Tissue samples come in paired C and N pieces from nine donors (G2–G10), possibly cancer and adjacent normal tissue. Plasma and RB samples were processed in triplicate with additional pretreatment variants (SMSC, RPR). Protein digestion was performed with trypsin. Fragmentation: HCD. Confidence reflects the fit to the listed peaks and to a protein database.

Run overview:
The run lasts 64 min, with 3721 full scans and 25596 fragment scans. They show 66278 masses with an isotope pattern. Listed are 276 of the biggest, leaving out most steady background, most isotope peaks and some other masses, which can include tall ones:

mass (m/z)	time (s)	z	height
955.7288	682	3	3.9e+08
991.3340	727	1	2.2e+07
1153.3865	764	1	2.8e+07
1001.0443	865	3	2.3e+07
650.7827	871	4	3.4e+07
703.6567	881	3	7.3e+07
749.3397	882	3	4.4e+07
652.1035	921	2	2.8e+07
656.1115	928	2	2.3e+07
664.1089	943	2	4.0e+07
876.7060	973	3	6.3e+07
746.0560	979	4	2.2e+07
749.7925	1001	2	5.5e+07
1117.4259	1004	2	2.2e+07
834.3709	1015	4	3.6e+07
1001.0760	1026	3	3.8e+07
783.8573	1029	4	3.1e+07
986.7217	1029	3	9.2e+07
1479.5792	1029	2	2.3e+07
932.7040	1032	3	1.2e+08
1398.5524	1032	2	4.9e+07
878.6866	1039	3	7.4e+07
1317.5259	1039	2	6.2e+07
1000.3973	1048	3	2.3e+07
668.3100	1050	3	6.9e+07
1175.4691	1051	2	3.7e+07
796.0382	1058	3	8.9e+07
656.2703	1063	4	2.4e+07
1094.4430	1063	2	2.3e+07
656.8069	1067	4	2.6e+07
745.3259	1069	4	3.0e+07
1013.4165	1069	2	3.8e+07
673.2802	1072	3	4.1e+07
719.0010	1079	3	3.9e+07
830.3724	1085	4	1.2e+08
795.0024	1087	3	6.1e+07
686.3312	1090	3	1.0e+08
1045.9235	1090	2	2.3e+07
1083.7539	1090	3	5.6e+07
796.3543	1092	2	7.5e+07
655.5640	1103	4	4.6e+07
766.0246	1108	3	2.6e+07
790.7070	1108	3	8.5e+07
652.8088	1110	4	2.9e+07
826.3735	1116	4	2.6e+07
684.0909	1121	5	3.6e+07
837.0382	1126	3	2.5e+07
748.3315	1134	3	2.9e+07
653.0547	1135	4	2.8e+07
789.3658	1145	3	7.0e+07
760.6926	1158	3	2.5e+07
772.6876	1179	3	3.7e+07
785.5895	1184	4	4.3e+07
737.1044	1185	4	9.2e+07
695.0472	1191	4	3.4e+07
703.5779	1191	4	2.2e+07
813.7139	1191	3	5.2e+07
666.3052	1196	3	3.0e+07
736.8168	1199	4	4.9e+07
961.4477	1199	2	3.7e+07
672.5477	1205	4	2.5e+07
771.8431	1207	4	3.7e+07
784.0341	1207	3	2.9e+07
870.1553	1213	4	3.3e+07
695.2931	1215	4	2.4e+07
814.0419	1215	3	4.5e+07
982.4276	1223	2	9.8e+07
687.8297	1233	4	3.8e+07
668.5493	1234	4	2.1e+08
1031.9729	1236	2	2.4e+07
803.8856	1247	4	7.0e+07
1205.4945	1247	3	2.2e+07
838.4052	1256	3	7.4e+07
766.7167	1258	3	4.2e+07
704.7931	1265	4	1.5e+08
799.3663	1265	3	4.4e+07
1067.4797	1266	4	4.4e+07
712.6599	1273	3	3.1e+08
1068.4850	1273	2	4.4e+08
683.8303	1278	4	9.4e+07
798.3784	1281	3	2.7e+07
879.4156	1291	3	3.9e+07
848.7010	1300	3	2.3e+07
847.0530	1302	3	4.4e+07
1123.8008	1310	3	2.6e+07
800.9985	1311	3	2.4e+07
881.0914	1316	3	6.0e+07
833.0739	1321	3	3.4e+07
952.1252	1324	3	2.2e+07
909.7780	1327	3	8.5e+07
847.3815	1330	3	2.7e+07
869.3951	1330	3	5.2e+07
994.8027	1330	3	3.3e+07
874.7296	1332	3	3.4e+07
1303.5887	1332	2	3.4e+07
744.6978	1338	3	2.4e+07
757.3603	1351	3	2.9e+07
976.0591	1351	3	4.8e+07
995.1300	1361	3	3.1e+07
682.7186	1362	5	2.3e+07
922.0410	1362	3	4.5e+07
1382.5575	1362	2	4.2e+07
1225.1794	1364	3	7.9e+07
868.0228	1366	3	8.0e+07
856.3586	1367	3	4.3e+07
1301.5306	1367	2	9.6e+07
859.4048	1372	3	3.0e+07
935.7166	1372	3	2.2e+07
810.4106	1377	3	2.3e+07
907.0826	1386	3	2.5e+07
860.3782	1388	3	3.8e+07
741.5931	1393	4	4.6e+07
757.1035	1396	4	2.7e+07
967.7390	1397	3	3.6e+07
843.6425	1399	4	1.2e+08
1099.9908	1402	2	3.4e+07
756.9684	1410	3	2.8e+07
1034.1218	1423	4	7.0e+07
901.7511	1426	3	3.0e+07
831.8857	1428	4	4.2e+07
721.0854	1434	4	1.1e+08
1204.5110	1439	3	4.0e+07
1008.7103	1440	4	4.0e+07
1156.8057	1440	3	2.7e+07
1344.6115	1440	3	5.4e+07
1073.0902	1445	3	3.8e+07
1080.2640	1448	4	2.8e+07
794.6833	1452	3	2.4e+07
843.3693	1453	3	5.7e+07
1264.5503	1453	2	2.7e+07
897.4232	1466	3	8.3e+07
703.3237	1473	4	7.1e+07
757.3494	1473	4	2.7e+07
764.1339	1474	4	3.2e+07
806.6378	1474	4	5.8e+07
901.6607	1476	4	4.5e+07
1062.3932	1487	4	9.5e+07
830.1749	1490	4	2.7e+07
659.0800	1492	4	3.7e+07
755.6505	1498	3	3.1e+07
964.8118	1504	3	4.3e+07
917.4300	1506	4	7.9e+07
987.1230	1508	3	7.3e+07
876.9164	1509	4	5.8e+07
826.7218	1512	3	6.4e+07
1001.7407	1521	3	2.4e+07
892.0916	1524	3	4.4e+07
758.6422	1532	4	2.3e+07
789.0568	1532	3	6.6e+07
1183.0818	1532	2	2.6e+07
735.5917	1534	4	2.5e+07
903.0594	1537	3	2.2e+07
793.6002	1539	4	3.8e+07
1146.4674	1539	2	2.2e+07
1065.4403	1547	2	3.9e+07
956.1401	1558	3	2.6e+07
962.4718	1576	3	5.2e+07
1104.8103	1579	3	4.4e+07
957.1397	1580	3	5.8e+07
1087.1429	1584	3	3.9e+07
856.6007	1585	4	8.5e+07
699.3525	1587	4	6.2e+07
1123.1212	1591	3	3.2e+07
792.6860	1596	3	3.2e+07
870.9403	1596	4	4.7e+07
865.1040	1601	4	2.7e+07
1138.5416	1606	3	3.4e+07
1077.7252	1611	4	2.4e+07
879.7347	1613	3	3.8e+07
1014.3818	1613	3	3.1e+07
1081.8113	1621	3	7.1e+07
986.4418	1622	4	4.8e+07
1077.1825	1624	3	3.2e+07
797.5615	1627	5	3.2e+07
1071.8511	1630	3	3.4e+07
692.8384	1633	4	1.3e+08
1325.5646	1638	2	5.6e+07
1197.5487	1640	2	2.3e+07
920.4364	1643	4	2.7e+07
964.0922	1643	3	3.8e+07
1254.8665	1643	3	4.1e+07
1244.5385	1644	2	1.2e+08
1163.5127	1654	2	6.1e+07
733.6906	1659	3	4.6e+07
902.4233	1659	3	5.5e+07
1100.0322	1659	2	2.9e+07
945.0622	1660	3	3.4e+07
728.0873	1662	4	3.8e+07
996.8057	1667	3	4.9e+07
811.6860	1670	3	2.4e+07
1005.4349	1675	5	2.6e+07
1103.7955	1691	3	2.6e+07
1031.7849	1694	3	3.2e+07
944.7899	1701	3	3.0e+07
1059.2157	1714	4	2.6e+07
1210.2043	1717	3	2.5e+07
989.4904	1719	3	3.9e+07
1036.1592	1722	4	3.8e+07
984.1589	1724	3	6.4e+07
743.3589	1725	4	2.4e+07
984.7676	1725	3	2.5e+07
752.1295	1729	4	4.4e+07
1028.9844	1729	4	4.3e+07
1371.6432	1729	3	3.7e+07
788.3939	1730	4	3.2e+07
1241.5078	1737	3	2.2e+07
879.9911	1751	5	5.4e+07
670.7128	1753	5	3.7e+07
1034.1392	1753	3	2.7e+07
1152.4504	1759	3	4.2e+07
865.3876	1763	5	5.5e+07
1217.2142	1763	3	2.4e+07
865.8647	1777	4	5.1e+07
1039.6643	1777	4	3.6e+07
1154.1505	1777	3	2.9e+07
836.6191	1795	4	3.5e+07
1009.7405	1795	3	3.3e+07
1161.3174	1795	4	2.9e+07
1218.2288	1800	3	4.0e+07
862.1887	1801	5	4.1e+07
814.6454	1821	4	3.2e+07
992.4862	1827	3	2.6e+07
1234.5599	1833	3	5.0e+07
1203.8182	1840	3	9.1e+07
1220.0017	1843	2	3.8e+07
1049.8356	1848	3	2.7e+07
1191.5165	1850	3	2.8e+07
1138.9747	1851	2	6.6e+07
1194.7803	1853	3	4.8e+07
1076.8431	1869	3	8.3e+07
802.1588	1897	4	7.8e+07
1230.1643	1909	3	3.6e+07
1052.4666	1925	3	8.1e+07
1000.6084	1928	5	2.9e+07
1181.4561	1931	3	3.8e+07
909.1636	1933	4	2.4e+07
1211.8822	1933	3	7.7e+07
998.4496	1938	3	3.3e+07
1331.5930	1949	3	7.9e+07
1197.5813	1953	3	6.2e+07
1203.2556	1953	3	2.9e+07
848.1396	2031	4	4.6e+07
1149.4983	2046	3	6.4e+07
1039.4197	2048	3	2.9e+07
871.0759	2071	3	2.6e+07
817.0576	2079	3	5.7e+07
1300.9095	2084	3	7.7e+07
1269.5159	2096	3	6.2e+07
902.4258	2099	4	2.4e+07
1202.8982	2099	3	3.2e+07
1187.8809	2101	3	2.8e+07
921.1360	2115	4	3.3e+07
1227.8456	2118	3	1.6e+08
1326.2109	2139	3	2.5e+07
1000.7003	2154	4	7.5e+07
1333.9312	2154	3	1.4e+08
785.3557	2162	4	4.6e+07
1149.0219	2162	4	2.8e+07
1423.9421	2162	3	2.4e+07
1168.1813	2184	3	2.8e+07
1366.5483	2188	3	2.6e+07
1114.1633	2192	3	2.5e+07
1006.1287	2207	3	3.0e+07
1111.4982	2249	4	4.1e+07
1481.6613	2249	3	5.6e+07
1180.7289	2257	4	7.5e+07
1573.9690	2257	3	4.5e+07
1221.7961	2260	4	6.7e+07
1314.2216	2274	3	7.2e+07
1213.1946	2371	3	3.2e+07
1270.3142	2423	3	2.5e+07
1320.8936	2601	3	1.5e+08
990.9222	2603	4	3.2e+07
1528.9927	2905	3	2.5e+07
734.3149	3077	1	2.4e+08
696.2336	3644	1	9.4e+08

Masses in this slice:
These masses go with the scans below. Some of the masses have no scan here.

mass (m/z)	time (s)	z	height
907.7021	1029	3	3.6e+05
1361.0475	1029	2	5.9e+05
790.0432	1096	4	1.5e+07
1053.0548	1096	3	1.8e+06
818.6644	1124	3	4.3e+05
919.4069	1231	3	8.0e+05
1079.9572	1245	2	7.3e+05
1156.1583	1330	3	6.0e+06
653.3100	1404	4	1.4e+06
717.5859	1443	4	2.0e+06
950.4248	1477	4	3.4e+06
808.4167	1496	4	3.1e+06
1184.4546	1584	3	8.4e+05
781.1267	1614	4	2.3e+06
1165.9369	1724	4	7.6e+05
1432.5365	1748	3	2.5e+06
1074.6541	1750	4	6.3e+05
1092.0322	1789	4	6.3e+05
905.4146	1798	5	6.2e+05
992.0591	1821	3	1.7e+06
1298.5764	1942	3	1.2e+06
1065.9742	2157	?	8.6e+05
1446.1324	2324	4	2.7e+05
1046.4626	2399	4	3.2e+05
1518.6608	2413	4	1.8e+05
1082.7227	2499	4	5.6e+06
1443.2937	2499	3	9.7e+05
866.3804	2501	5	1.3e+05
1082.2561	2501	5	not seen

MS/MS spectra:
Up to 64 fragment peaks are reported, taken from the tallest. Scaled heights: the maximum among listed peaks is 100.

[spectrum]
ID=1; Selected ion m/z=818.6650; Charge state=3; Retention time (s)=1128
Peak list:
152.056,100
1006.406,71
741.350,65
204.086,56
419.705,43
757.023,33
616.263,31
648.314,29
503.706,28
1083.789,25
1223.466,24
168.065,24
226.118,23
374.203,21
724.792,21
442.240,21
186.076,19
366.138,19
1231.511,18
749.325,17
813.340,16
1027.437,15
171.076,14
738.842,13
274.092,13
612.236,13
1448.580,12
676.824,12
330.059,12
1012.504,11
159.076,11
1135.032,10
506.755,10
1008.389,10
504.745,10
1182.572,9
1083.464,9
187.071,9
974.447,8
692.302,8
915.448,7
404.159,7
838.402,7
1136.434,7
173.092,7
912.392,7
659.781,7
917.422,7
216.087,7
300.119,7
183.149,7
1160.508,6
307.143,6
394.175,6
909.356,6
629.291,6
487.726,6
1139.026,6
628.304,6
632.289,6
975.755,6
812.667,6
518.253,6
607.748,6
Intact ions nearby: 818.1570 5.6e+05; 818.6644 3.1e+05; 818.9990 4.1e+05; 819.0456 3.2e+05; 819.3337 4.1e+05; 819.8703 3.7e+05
Interpreted peaks: 307.143 (y2 +C(cam)K), 394.175 (y3 +S), 692.302 (y6 +PNS), 749.325 (y7 +G), 909.356 (y8 +C(cam)), 1006.406 (y9 +P), 503.706 (y9++), 1231.511 (y11 +PQ), 616.263 (y11++), 659.781 (y12++ +S), 404.159 (b3 +C(cam)KD), 1136.434 (b9), 1223.466 (b10 +S), 612.236 (b10++), 1448.580 (b12 +PQ), 724.792 (b12++), 607.748 (y11-NH3++), 812.667 (prec-H2O+++)
Top candidate: C(cam)KDIDEC(cam)SQSPQPC(cam)GPNSSC(cam)K (0.99)

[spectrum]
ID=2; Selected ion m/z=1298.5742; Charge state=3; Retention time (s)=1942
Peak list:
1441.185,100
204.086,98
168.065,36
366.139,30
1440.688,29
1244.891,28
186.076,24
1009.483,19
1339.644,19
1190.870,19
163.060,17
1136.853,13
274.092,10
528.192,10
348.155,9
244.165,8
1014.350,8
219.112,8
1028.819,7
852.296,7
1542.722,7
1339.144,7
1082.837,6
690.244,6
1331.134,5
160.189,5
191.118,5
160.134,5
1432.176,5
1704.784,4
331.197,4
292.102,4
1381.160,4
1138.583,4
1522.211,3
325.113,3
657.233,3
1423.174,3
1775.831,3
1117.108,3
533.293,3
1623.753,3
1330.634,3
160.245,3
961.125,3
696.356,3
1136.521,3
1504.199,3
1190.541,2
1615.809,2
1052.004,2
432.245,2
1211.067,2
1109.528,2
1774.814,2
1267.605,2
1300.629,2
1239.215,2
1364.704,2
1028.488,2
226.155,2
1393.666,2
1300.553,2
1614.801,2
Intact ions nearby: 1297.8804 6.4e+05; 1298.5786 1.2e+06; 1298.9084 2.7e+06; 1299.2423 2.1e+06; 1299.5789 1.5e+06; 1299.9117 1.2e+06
Interpreted peaks: 244.165 (y2 +PK), 331.197 (y3 +S), 432.245 (y4 +T), 533.293 (y5 +T), 696.356 (y6 +Y), 1009.483 (y9 +PSE), 1364.704 (y12 +NLK), 1614.801 (y14 +SY), 1774.814 (y15 +C(cam)), 1052.004 (y19++), 219.112 (b2 +FA), 348.155 (b3 +E), 226.155 (y2-H2O), 191.118 (a2), 168.065 (HexNAc-2H2O oxonium), 186.076 (HexNAc-H2O oxonium), 204.086 (HexNAc oxonium), 366.139 (HexHexNAc oxonium), 528.192 (Hex2HexNAc oxonium), 1028.488 (Y2+++), 1136.521 (Y4+++), 1190.541 (Y5+++), 1339.144 (Y0++), 1440.688 (Y1++), 1339.644 (Y0++ iso1), 1615.809 (y14 iso1), 1775.831 (y15 iso1)
Top candidate: FAEINGSALC(cam)SYNLKPSEYTTSPK with an N-glycan of about 1216 Da, composition not settled (0.90)

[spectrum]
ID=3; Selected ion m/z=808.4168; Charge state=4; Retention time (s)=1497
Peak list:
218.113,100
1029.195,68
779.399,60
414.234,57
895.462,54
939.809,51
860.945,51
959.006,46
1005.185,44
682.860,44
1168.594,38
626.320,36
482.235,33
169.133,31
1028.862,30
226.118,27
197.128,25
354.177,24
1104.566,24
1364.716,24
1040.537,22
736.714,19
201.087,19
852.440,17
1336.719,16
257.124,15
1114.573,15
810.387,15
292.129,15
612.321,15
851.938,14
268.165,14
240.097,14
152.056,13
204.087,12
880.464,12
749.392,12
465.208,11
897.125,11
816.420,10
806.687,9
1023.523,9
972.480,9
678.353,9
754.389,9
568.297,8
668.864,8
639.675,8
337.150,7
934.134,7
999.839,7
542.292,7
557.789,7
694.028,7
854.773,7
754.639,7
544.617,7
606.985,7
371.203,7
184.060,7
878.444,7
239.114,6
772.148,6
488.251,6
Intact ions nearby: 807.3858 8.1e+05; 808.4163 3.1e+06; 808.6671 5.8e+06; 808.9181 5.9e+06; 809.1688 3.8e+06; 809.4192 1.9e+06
Interpreted peaks: 218.113 (y2 +AQ), 414.234 (y4 +PV), 542.292 (y5 +Q), 895.462 (y8 +PQQ), 1023.523 (y9 +Q), 880.464 (b7), 1114.573 (b9 +PH), 557.789 (b9++), 626.320 (b10++ +H), 1364.716 (b11 +I), 682.860 (b11++), 860.945 (b15++), 959.006 (b17++ +PV), 639.675 (b17+++), 1040.537 (b18++ +Y), 694.028 (b18+++), 1104.566 (b19++ +Q), 736.714 (b19+++), 1168.594 (b20++ +Q), 779.399 (b20+++), 897.125 (b23+++ +PQQ), 939.809 (b24+++ +Q), 1005.185 (b26+++ +PV), 1028.862 (b27+++ +A), 201.087 (y2-NH3), 816.420 (b14-H2O++), 851.938 (b15-H2O++), 852.440 (b15-NH3++), 1336.719 (a11), 169.133 (internal PV-CO), 197.128 (internal PV), 226.118 (internal QP), 257.124 (internal QQ), 268.165 (internal APV), 292.129 (internal YQ), 354.177 (internal QQP), 482.235 (internal QQQP), 488.251 (internal PVYQ), 678.353 (internal PQQQPV), 1029.195 (b27+++ iso1)
Top candidate: RPLEQQQPHHIPTSAPVYQQPQQQPVAQ (0.90)

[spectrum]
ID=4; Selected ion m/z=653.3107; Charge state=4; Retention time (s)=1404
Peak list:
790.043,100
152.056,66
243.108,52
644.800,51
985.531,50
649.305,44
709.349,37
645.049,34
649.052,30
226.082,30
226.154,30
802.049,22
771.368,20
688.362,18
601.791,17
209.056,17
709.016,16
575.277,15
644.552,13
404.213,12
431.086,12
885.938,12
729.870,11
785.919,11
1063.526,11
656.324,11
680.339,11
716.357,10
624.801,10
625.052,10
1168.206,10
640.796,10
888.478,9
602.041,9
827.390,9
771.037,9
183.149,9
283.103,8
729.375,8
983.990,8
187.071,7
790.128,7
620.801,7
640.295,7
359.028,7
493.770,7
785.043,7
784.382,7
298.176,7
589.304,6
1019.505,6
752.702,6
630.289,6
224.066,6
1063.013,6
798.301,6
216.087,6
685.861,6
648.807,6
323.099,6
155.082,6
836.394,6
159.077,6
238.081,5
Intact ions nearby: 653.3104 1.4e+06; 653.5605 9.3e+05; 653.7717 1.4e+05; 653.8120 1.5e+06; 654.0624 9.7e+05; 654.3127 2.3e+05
Interpreted peaks: 404.213 (y4), 575.277 (y6 +GN), 688.362 (y7 +I), 888.478 (y9 +SI), 985.531 (y10 +P), 685.861 (y13++ +C(cam)PK), 729.375 (y14++ +S), 785.919 (y15++ +I), 983.990 (y19++), 656.324 (y19+++), 1019.505 (y20++ +A), 1063.013 (y21++ +S), 709.016 (y21+++), 771.037 (y23+++ +GE), 790.043 (y24+++ +G), 624.801 (y25++++ +Q), 243.108 (b2 +NQ), 226.082 (b2-NH3), 283.103 (b3-NH3), 648.807 (prec-H2O++++), 649.052 (prec-NH3++++), 159.077 (internal SA), 187.071 (internal GE), 226.154 (internal PK), 298.176 (internal PSI), 625.052 (y25++++ iso1), 649.305 (prec-NH3++++ iso1), 709.349 (y21+++ iso1), 729.870 (y14++ iso1), 771.368 (y23+++ iso1)
Top candidate: NQGGESASDGHISC(cam)PKPSIIGNAGEK (0.99)

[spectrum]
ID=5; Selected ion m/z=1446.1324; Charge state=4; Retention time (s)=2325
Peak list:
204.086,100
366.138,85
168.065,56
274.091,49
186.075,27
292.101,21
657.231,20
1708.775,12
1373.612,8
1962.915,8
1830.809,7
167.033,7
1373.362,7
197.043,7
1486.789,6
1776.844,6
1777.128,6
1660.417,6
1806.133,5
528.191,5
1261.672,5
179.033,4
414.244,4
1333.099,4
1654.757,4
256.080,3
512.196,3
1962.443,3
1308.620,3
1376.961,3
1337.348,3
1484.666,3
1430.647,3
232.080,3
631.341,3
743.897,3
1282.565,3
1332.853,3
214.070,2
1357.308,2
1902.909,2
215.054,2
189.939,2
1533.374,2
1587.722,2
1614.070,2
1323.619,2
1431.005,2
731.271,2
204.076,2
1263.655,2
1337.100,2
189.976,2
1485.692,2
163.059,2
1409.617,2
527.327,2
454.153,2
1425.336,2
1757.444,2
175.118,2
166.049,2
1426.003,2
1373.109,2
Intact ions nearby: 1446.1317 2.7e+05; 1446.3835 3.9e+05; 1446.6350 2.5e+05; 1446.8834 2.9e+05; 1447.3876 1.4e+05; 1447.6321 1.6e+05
Interpreted peaks: -
Top candidate: none found

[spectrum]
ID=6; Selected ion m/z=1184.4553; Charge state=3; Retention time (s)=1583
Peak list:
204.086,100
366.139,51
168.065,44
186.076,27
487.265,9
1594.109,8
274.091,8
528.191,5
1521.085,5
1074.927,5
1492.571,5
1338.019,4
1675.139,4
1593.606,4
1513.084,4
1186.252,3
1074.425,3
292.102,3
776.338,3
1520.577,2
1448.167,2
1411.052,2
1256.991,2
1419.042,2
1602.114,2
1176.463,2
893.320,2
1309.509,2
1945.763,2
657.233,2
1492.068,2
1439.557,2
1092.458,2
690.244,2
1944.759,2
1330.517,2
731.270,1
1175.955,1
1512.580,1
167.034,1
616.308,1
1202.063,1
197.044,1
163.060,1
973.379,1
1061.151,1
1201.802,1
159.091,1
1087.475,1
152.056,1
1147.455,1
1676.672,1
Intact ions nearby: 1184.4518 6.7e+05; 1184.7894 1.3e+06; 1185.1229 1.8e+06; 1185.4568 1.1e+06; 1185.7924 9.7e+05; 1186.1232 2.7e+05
Interpreted peaks: 487.265 (y4), 616.308 (y5 +E), 776.338 (y6 +C(cam)), 1092.458 (y9 +GC(cam)V), 1309.509 (y11 +GC(cam)), 168.065 (HexNAc-2H2O oxonium), 186.076 (HexNAc-H2O oxonium), 204.086 (HexNAc oxonium), 366.139 (HexHexNAc oxonium), 528.191 (Hex2HexNAc oxonium), 1074.425 (Y1++), 1147.455 (Y1+Fuc++), 1175.955 (Y2++), 1256.991 (Y3++), 1338.019 (Y4++), 1419.042 (Y5++), 1944.759 (Y0), 159.091 (imm W), 1074.927 (Y1++ iso1), 1176.463 (Y2++ iso1), 1945.763 (Y0 iso1)
Top candidate: GNFSTEGC(cam)GC(cam)VC(cam)EPGWK with an N-glycan of about 1607 Da, composition not settled (0.90)

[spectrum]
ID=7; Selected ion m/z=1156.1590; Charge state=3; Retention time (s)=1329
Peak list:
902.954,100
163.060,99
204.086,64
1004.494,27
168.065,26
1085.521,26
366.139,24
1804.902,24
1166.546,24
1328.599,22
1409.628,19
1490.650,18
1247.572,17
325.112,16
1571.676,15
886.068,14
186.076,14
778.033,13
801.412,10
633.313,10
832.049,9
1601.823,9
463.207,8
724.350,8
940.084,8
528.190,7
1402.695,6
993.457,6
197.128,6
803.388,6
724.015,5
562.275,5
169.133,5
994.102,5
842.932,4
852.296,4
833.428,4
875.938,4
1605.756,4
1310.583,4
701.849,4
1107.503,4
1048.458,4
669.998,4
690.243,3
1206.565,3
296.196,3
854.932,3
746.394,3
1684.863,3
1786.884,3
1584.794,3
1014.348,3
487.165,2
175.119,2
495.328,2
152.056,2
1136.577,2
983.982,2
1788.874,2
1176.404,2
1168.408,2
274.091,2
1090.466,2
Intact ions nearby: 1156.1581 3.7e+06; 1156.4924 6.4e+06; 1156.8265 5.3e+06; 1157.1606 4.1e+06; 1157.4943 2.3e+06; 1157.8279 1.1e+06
Interpreted peaks: 175.119 (y1 +R), 463.207 (y3 +C(cam)Q), 562.275 (y4 +V), 633.313 (y5 +A), 746.394 (y6 +I), 833.428 (y7 +S), 993.457 (y8 +C(cam)), 1107.503 (y9 +N), 1206.565 (y10 +V), 1402.695 (y12 +PV), 701.849 (y12++), 495.328 (b5), 1090.466 (y9-NH3), 168.065 (HexNAc-2H2O oxonium), 186.076 (HexNAc-H2O oxonium), 204.086 (HexNAc oxonium), 366.139 (HexHexNAc oxonium), 528.190 (Hex2HexNAc oxonium), 669.998 (Y2+++), 724.015 (Y3+++), 778.033 (Y4+++), 801.412 (Y0++), 832.049 (Y5+++), 902.954 (Y1++), 1004.494 (Y2++), 1085.521 (Y3++), 1166.546 (Y4++), 1247.572 (Y5++), 1601.823 (Y0), 1804.902 (Y1), 169.133 (internal PV-CO), 197.128 (internal PV), 296.196 (internal PVV), 724.350 (Y3+++ iso1)
Top candidate: KAPVVN(HexNAc2Hex9)C(cam)SIAVC(cam)QR (0.90)

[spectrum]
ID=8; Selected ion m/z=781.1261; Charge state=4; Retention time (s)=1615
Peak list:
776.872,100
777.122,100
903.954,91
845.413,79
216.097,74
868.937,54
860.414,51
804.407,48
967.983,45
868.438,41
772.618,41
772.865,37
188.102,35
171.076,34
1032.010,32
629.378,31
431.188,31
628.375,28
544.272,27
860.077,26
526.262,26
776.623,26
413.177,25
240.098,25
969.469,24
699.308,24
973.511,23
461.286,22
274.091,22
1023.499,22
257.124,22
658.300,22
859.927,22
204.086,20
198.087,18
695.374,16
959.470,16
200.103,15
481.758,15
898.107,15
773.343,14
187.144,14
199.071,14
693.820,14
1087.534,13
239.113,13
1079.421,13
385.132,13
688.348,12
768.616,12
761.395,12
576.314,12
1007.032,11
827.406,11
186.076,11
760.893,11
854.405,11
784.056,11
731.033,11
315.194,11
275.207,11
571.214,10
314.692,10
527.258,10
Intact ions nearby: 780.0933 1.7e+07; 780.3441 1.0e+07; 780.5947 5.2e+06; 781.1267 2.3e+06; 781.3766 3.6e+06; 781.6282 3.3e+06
Interpreted peaks: 275.207 (y2 +KK), 461.286 (y3 +W), 576.314 (y4 +D), 845.413 (y7 +PGD), 973.511 (y8 +K), 695.374 (y12++), 760.893 (y13++ +M), 804.407 (y14++ +S), 868.438 (y15++ +Q), 903.954 (y16++ +A), 967.983 (y17++ +Q), 1032.010 (y18++ +Q), 688.348 (y18+++), 731.033 (y19+++ +Q), 860.077 (y23+++), 969.469 (y26+++ +NTI), 216.097 (b2 +NT), 431.188 (b4 +NT), 544.272 (b5 +I), 773.343 (b7 +NN(deam)), 827.406 (y7-H2O), 859.927 (y15-NH3++), 959.470 (y17-NH3++), 1023.499 (y18-NH3++), 1087.534 (y19-NH3++), 198.087 (b2-H2O), 199.071 (b2-NH3), 413.177 (b4-H2O), 526.262 (b5-H2O), 188.102 (a2), 776.623 (prec-H2O++++), 776.872 (prec-NH3++++), 200.103 (internal QA), 257.124 (internal QQ), 385.132 (internal PGDD), 571.214 (internal PGDDW), 699.308 (internal PGDDWK), 761.395 (y13++ iso1), 777.122 (prec-NH3++++ iso1), 860.414 (y23+++ iso1), 868.937 (y15++ iso1)
Top candidate: NTNTINN(deam)GTQQQAQSMTTTIKPGDDWKK (0.90) / NTNTIN(deam)NGTQQQAQSMTTTIKPGDDWKK (0.05)
Same sequence; the site is what is uncertain.

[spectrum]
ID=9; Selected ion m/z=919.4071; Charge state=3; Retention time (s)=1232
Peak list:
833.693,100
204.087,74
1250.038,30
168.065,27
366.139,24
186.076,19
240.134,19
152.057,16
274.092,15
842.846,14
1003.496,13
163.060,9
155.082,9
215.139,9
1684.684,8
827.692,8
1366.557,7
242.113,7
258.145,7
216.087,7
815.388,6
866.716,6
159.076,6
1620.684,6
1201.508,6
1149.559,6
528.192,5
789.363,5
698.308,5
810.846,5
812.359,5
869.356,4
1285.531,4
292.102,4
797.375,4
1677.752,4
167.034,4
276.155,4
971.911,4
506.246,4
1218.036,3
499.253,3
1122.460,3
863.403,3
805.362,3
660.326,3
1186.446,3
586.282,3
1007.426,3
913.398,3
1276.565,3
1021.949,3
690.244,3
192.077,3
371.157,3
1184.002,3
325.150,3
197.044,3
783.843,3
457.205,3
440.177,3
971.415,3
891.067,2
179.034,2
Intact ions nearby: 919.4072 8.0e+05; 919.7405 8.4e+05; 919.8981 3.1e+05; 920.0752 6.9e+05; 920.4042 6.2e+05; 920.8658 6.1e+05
Interpreted peaks: 276.155 (y2 +EK), 506.246 (y4 +TE), 869.356 (y7 +SM(ox)E), 1186.446 (y10 +DSD), 1684.684 (y15), 842.846 (y15++), 971.415 (y18++ +GTV), 1201.508 (y23++), 1250.038 (y24++ +P), 833.693 (y24+++), 866.716 (y25+++ +V), 159.076 (b2 +AS), 258.145 (b3 +V), 499.253 (b6 +PGS), 815.388 (b9 +TNT), 805.362 (y7-CH4SO), 1620.684 (y15-CH4SO), 810.846 (y15-CH4SO++), 1218.036 (y24-CH4SO++), 240.134 (b3-H2O), 797.375 (b9-H2O), 913.398 (prec-H2O+++), 242.113 (internal PGS), 371.157 (internal PGSE), 457.205 (internal PGSTN), 971.911 (y18++ iso1)
Top candidate: ASVPGSTNTGTVPGSEKDSDSM(ox)ETEEK (0.90)

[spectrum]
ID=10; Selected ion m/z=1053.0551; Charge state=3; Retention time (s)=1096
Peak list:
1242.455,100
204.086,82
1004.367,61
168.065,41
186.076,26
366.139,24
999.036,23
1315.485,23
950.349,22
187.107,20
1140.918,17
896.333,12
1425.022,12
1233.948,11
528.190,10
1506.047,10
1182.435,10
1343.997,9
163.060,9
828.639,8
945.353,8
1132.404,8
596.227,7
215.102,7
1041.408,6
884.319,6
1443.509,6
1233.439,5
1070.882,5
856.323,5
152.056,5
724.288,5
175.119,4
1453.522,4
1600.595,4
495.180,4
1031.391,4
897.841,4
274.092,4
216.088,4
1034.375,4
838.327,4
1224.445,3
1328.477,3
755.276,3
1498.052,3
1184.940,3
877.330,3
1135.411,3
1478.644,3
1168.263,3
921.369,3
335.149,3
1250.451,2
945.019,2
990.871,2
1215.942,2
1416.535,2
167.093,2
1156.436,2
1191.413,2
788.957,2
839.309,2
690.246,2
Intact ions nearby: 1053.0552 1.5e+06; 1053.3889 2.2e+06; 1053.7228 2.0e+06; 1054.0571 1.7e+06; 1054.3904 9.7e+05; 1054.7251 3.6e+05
Interpreted peaks: 175.119 (y1 +R), 335.149 (y2 +C(cam)), 495.180 (y3 +C(cam)), 596.227 (y4 +T), 724.288 (y5 +Q), 838.327 (y6 +N), 1250.451 (y9 +C(cam)HD), 215.102 (b2 +DV), 690.246 (b6), 884.319 (b8 +GH), 1031.391 (b9 +F), 1191.413 (b10 +C(cam)), 1328.477 (b11 +H), 1443.509 (b12 +D), 187.107 (a2), 856.323 (a8), 168.065 (HexNAc-2H2O oxonium), 186.076 (HexNAc-H2O oxonium), 204.086 (HexNAc oxonium), 366.139 (HexHexNAc oxonium), 528.190 (Hex2HexNAc oxonium), 828.639 (Y1+++), 877.330 (Y1+Fuc+++), 896.333 (Y2+++), 945.019 (Y2+Fuc+++), 950.349 (Y3+++), 1004.367 (Y4+++), 1140.918 (Y0++), 1242.455 (Y1++), 1315.485 (Y1+Fuc++), 1343.997 (Y2++), 1425.022 (Y3++), 1506.047 (Y4++), 945.353 (Y2+Fuc+++ iso1)
Top candidate: DVEC(cam)GEGHFC(cam)HDN(HexNAc2Hex2Fuc1)QTC(cam)C(cam)R (0.90)

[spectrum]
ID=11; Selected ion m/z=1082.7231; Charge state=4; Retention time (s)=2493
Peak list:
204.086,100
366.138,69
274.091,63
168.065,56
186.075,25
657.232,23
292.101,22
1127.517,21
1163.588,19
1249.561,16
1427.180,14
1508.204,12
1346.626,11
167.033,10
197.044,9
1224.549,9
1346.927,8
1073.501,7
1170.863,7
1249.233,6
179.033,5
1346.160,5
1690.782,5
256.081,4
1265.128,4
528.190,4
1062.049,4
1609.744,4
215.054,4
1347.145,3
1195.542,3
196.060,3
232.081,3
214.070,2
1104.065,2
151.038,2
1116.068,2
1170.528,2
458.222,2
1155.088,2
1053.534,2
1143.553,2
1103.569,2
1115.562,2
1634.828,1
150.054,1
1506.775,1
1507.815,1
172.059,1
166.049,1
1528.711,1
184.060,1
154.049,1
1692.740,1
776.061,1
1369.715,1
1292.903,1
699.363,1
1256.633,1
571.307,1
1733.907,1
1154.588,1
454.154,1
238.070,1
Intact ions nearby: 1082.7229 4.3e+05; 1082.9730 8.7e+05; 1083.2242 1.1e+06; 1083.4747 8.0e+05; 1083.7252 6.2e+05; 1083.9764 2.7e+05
Interpreted peaks: 458.222 (b4), 571.307 (b5 +L), 699.363 (b6 +Q), 1143.553 (b10), 1256.633 (b11 +I), 1369.715 (b12 +L), 1506.775 (b13 +H), 1634.828 (b14 +Q), 1733.907 (b15 +V), 168.065 (HexNAc-2H2O oxonium), 186.075 (HexNAc-H2O oxonium), 204.086 (HexNAc oxonium), 274.091 (NeuAc-H2O oxonium), 292.101 (NeuAc oxonium), 366.138 (HexHexNAc oxonium), 528.190 (Hex2HexNAc oxonium), 657.232 (HexHexNAcNeuAc oxonium), 776.061 (Y1+++), 1062.049 (Y0++), 1163.588 (Y1++), 1265.128 (Y2++), 1346.160 (Y3++), 1427.180 (Y4++), 1508.204 (Y5++)
Top candidate: VDKDLQSLEDILHQVEN(HexNAc4Hex5NeuAc2)K (0.90)

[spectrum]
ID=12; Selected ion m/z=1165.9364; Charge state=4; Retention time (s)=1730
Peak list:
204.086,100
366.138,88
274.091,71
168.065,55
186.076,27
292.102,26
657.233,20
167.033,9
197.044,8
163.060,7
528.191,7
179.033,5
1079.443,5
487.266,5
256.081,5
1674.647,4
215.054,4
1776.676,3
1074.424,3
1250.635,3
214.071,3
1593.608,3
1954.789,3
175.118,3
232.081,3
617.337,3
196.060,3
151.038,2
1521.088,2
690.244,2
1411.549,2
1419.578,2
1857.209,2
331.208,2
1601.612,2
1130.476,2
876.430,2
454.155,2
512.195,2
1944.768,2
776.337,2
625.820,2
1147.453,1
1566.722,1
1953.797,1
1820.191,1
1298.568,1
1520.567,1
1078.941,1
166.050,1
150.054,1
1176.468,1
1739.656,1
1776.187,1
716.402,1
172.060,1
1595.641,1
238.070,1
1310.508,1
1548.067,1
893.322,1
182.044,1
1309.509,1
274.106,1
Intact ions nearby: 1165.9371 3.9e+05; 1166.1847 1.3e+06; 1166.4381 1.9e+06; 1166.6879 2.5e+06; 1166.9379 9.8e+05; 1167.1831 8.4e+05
Interpreted peaks: -
Top candidate: unidentified

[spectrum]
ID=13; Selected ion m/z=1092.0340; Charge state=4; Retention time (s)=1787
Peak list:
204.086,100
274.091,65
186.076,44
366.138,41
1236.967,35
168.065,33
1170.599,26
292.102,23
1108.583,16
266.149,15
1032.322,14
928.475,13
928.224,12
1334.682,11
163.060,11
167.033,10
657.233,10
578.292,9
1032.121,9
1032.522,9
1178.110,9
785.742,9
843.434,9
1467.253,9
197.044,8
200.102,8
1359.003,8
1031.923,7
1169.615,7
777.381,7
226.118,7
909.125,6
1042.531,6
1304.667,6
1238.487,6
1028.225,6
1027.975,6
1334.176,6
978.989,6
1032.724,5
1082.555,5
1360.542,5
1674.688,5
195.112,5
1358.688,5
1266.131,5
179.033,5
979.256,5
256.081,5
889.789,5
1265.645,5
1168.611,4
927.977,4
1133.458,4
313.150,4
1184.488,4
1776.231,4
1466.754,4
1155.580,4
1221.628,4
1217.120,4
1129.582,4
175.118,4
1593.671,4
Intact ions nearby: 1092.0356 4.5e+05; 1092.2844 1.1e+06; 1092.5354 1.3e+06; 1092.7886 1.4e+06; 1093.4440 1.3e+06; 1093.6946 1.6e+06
Interpreted peaks: -
Top candidate: unassigned

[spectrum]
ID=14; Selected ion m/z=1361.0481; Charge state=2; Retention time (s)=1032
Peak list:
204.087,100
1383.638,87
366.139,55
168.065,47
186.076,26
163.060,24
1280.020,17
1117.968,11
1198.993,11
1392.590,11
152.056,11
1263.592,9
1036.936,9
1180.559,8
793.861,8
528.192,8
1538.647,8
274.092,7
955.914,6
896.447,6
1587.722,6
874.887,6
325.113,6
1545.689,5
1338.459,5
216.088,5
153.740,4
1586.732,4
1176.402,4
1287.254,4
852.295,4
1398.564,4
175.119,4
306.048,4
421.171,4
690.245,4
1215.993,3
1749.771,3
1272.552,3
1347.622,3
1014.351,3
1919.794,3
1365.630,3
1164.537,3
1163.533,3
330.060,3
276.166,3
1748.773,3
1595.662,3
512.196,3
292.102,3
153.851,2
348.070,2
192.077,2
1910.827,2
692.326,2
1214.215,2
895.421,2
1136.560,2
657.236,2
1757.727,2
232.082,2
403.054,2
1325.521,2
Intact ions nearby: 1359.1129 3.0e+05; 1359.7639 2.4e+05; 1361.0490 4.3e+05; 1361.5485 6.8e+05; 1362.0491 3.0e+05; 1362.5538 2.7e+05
Interpreted peaks: 175.119 (y1 +R), 276.166 (y2 +T), 421.171 (b3 +YEQ), 168.065 (HexNAc-2H2O oxonium), 186.076 (HexNAc-H2O oxonium), 204.087 (HexNAc oxonium), 366.139 (HexHexNAc oxonium), 528.192 (Hex2HexNAc oxonium), 692.326 (Y1++), 793.861 (Y2++), 874.887 (Y3++), 955.914 (Y4++), 1036.936 (Y5++), 1180.559 (Y0), 1383.638 (Y1), 1586.732 (Y2), 1748.773 (Y3), 1910.827 (Y4), 1587.722 (Y2 iso1), 1749.771 (Y3 iso1)
Top candidate: YEQLQNETR with an N-glycan of about 1541 Da, composition not settled (0.90)

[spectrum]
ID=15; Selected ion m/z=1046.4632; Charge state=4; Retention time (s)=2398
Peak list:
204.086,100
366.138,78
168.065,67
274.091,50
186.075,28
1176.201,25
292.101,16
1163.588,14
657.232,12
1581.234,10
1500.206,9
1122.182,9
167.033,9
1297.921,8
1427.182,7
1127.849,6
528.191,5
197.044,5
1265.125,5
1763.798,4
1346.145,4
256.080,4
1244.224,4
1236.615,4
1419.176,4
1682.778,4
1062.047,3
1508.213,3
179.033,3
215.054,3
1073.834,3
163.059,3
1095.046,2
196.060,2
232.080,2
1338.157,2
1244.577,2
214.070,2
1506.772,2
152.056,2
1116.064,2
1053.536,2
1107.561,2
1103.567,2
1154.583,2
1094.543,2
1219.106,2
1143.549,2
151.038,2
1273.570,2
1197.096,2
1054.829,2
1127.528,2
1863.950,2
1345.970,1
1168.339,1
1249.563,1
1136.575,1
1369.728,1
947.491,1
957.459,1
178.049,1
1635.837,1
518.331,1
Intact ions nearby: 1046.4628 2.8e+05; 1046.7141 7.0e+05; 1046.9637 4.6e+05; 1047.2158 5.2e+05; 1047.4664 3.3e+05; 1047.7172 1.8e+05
Interpreted peaks: -
Top candidate: no peptide assigned

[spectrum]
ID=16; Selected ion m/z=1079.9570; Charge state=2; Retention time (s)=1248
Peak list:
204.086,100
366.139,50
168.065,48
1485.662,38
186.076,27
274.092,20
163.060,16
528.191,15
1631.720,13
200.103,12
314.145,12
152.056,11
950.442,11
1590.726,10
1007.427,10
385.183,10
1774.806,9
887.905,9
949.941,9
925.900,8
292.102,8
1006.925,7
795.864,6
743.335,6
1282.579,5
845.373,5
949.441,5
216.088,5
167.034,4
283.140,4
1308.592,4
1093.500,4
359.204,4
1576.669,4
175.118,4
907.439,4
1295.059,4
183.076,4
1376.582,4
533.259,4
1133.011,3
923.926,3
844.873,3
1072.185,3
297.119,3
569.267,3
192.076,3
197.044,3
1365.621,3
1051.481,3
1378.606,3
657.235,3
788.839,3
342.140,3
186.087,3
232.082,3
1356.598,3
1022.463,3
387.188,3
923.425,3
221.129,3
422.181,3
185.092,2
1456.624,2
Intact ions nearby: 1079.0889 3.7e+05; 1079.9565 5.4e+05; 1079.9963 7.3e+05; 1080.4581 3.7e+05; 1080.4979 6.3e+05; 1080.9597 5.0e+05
Interpreted peaks: 175.118 (y1 +R), 422.181 (y3 +C(cam)S), 221.129 (a2), 168.065 (HexNAc-2H2O oxonium), 186.076 (HexNAc-H2O oxonium), 204.086 (HexNAc oxonium), 366.139 (HexHexNAc oxonium), 528.191 (Hex2HexNAc oxonium), 743.335 (Y1++), 844.873 (Y2++), 925.900 (Y3++), 1006.925 (Y4++), 1282.579 (Y0), 1485.662 (Y1), 1631.720 (Y1+Fuc), 200.103 (internal AQ), 314.145 (internal AQN), 845.373 (Y2++ iso1), 1007.427 (Y4++ iso1)
Top candidate: TFAEAQNVC(cam)SR with an N-glycan of about 876 Da, composition not settled (0.90)

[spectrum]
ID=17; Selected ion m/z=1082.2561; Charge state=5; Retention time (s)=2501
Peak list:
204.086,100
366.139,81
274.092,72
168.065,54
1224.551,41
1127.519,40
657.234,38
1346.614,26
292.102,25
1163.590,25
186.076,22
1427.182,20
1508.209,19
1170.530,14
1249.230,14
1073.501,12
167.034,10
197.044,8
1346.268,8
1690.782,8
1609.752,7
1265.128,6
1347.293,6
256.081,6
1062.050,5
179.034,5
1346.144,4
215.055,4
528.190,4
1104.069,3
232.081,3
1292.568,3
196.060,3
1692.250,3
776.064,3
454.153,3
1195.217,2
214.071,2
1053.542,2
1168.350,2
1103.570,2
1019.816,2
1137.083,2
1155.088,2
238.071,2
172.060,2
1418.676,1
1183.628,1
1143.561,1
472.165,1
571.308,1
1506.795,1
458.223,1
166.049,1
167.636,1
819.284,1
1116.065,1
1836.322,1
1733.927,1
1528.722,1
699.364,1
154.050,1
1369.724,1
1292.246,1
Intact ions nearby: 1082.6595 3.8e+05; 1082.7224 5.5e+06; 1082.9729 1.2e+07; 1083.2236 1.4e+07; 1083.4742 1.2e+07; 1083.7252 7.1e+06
Interpreted peaks: 458.223 (b4), 571.308 (b5 +L), 699.364 (b6 +Q), 1143.561 (b10), 1369.724 (b12 +IL), 1506.795 (b13 +H), 1733.927 (b15 +QV), 168.065 (HexNAc-2H2O oxonium), 186.076 (HexNAc-H2O oxonium), 204.086 (HexNAc oxonium), 274.092 (NeuAc-H2O oxonium), 292.102 (NeuAc oxonium), 366.139 (HexHexNAc oxonium), 528.190 (Hex2HexNAc oxonium), 657.234 (HexHexNAcNeuAc oxonium), 776.064 (Y1+++), 1062.050 (Y0++), 1163.590 (Y1++), 1265.128 (Y2++), 1346.144 (Y3++), 1427.182 (Y4++), 1508.209 (Y5++)
Top candidate: VDKDLQSLEDILHQVENK, glycosylated (about 3284 Da of glycan, composition uncertain) (0.90)

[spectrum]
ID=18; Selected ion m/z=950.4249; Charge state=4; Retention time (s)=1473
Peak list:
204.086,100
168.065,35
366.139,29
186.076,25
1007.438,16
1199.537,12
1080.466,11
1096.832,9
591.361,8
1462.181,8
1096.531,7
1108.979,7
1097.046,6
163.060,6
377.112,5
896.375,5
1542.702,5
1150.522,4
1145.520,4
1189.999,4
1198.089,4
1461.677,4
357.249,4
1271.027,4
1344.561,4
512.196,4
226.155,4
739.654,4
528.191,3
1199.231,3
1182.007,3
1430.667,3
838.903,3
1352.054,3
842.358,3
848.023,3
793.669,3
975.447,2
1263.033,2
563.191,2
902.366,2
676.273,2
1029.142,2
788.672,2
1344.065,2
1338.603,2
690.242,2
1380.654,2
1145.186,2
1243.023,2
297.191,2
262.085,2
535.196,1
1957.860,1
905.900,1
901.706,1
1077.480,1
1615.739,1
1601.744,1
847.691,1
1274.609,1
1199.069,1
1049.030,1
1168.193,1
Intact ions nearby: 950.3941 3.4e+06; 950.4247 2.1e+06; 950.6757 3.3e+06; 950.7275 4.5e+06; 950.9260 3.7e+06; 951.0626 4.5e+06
Interpreted peaks: -
Top candidate: none found

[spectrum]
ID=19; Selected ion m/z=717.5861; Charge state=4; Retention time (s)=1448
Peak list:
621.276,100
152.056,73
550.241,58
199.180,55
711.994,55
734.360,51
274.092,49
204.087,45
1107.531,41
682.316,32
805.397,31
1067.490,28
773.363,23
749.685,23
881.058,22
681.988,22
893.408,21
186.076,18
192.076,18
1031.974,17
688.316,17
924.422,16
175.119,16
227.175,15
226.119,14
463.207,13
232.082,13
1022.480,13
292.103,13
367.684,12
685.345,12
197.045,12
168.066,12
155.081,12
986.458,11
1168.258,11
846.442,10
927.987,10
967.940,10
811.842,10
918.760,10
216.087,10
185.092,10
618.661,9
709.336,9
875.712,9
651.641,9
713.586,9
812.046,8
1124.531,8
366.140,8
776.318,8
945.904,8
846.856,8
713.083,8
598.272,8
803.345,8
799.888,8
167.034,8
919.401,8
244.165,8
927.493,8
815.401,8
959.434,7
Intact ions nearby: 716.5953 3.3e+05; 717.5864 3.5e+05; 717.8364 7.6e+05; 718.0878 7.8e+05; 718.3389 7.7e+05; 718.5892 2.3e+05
Interpreted peaks: 175.119 (y1 +R), 463.207 (y3 +C(cam)Q), 550.241 (y4 +S), 621.276 (y5 +A), 734.360 (y6 +L), 367.684 (y6++), 805.397 (y7 +A), 881.058 (y24+++), 227.175 (b2 +II), 924.422 (b17++), 967.940 (b18++ +S), 1031.974 (b19++ +Q), 688.316 (b19+++), 1067.490 (b20++ +A), 711.994 (b20+++), 749.685 (b21+++ +L), 773.363 (b22+++ +A), 959.434 (b18-NH3++), 199.180 (a2), 713.083 (prec-H2O++++)
Top candidate: IIGNNGQIHYDHQNDGASQALASC(cam)QR (0.90)

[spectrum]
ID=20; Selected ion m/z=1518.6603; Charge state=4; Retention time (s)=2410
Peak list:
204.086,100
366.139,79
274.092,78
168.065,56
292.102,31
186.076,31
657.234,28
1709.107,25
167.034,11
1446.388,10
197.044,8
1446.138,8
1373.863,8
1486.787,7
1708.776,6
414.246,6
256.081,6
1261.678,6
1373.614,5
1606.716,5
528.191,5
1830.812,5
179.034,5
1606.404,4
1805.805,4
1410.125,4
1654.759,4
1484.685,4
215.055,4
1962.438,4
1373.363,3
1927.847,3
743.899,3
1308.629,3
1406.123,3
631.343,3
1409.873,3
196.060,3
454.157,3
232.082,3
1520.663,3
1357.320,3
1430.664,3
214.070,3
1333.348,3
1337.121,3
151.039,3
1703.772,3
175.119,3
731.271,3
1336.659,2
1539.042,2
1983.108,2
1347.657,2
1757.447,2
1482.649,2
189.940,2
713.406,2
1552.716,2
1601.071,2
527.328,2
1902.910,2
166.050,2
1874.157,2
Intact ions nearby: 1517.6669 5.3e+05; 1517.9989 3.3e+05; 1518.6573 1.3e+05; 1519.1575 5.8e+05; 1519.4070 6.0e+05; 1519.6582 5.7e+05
Interpreted peaks: -
Top candidate: unknown

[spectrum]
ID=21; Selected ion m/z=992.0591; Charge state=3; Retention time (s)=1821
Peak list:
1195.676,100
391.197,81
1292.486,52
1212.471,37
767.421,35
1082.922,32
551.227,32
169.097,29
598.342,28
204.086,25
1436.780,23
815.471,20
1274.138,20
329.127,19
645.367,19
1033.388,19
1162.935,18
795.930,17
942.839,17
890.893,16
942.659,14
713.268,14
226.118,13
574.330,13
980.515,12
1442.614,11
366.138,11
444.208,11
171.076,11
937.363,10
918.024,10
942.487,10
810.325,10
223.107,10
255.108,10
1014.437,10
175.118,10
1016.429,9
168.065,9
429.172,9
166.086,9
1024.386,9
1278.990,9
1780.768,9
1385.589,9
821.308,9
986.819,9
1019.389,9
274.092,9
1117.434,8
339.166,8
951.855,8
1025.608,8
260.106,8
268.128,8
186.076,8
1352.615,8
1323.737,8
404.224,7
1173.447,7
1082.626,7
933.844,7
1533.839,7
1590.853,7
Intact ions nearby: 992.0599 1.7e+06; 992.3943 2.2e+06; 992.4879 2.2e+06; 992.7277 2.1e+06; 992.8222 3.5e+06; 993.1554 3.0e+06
Interpreted peaks: 166.086 (y1 +F), 223.107 (y2 +G), 391.197 (y4 +PA), 551.227 (y5 +C(cam)), 810.325 (y7 +C(cam)V), 1173.447 (b10), 713.268 (b12++ +HD), 821.308 (b14++ +SE), 951.855 (b17++ +SSS), 1033.388 (b18++ +Y), 1082.922 (b19++ +V), 1162.935 (b20++ +C(cam)), 1212.471 (b21++ +V), 1292.486 (b22++ +C(cam)), 255.108 (b2-NH3), 1024.386 (b18-H2O++), 226.118 (internal PAG), 329.127 (internal C(cam)PA)
Top candidate: DRPC(cam)QNGGQC(cam)HDSESSSYVC(cam)VC(cam)PAGF (0.90)

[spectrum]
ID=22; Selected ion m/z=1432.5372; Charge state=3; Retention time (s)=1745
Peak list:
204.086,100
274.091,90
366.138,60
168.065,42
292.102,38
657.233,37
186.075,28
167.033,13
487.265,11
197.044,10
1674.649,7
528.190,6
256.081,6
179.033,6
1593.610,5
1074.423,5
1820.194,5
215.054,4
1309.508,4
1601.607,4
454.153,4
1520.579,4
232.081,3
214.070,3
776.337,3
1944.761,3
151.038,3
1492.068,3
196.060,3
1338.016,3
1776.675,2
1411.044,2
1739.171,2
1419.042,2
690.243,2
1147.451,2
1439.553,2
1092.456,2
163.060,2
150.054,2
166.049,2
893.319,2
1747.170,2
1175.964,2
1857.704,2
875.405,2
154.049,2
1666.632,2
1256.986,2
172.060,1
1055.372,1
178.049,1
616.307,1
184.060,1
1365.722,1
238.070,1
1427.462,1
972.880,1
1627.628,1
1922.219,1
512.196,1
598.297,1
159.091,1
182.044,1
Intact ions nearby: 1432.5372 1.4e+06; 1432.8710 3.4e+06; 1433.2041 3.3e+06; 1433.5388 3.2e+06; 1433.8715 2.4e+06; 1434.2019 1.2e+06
Interpreted peaks: 487.265 (y4), 616.307 (y5 +E), 776.337 (y6 +C(cam)), 875.405 (y7 +V), 1092.456 (y9 +GC(cam)), 1309.508 (y11 +GC(cam)), 598.297 (y5-H2O), 168.065 (HexNAc-2H2O oxonium), 186.075 (HexNAc-H2O oxonium), 204.086 (HexNAc oxonium), 274.091 (NeuAc-H2O oxonium), 292.102 (NeuAc oxonium), 366.138 (HexHexNAc oxonium), 512.196 (HexHexNAcFuc oxonium), 528.190 (Hex2HexNAc oxonium), 657.233 (HexHexNAcNeuAc oxonium), 972.880 (Y0++), 1074.423 (Y1++), 1147.451 (Y1+Fuc++), 1175.964 (Y2++), 1256.986 (Y3++), 1338.016 (Y4++), 1419.042 (Y5++), 1944.761 (Y0), 159.091 (imm W)
Top candidate: GN(HexNAc4Hex5Fuc1NeuAc2)FSTEGC(cam)GC(cam)VC(cam)EPGWK (0.90)

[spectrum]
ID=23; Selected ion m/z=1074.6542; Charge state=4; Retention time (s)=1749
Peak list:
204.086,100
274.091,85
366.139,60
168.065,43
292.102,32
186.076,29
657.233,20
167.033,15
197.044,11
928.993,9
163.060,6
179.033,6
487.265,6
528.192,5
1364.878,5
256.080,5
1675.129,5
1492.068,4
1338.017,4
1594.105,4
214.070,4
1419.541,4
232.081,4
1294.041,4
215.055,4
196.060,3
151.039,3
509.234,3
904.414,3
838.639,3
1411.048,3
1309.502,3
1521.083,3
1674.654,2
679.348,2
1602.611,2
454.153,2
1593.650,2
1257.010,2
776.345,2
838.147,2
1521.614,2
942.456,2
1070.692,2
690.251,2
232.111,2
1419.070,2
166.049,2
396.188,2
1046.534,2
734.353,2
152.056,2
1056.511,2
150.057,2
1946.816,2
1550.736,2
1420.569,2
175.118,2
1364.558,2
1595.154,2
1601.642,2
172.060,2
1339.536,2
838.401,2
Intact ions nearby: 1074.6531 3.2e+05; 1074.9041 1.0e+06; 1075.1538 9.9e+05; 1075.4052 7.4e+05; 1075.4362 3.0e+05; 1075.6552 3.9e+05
Interpreted peaks: -
Top candidate: unassigned

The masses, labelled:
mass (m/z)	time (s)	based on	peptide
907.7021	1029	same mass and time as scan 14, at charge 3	YEQLQNETR, glycosylated (about 1541 Da of glycan, composition uncertain)
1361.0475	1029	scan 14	YEQLQNETR plus an N-glycan near 1541 Da; its composition is open
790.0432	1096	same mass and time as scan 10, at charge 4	DVEC(cam)GEGHFC(cam)HDN(HexNAc2Hex2Fuc1)QTC(cam)C(cam)R
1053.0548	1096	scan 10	DVEC(cam)GEGHFC(cam)HDN(HexNAc2Hex2Fuc1)QTC(cam)C(cam)R
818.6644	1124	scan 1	C(cam)KDIDEC(cam)SQSPQPC(cam)GPNSSC(cam)K
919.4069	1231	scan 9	ASVPGSTNTGTVPGSEKDSDSM(ox)ETEEK
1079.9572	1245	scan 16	TFAEAQNVC(cam)SR carrying about 876 Da of N-glycan of unsettled composition
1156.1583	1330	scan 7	KAPVVN(HexNAc2Hex9)C(cam)SIAVC(cam)QR
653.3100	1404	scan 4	NQGGESASDGHISC(cam)PKPSIIGNAGEK
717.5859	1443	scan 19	IIGNNGQIHYDHQNDGASQALASC(cam)QR
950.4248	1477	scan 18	no label
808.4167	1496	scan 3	RPLEQQQPHHIPTSAPVYQQPQQQPVAQ
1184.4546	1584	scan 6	GNFSTEGC(cam)GC(cam)VC(cam)EPGWK with an N-glycan of about 1607 Da, composition not settled
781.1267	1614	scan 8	NTNTINN(deam)GTQQQAQSMTTTIKPGDDWKK (site uncertain)
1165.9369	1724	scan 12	no label
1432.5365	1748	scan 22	GN(HexNAc4Hex5Fuc1NeuAc2)FSTEGC(cam)GC(cam)VC(cam)EPGWK
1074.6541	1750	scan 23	no label
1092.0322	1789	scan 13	no label
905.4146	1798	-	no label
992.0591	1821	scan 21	DRPC(cam)QNGGQC(cam)HDSESSSYVC(cam)VC(cam)PAGF
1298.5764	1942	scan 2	FAEINGSALC(cam)SYNLKPSEYTTSPK with an N-glycan of about 1216 Da, composition not settled
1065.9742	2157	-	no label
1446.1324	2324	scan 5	no label
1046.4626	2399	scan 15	no label
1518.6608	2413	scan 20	no label
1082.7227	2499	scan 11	VDKDLQSLEDILHQVEN(HexNAc4Hex5NeuAc2)K
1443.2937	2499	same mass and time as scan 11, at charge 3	VDKDLQSLEDILHQVEN(HexNAc4Hex5NeuAc2)K
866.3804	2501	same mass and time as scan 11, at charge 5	VDKDLQSLEDILHQVEN(HexNAc4Hex5NeuAc2)K
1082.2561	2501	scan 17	VDKDLQSLEDILHQVENK plus an N-glycan near 3284 Da; its composition is open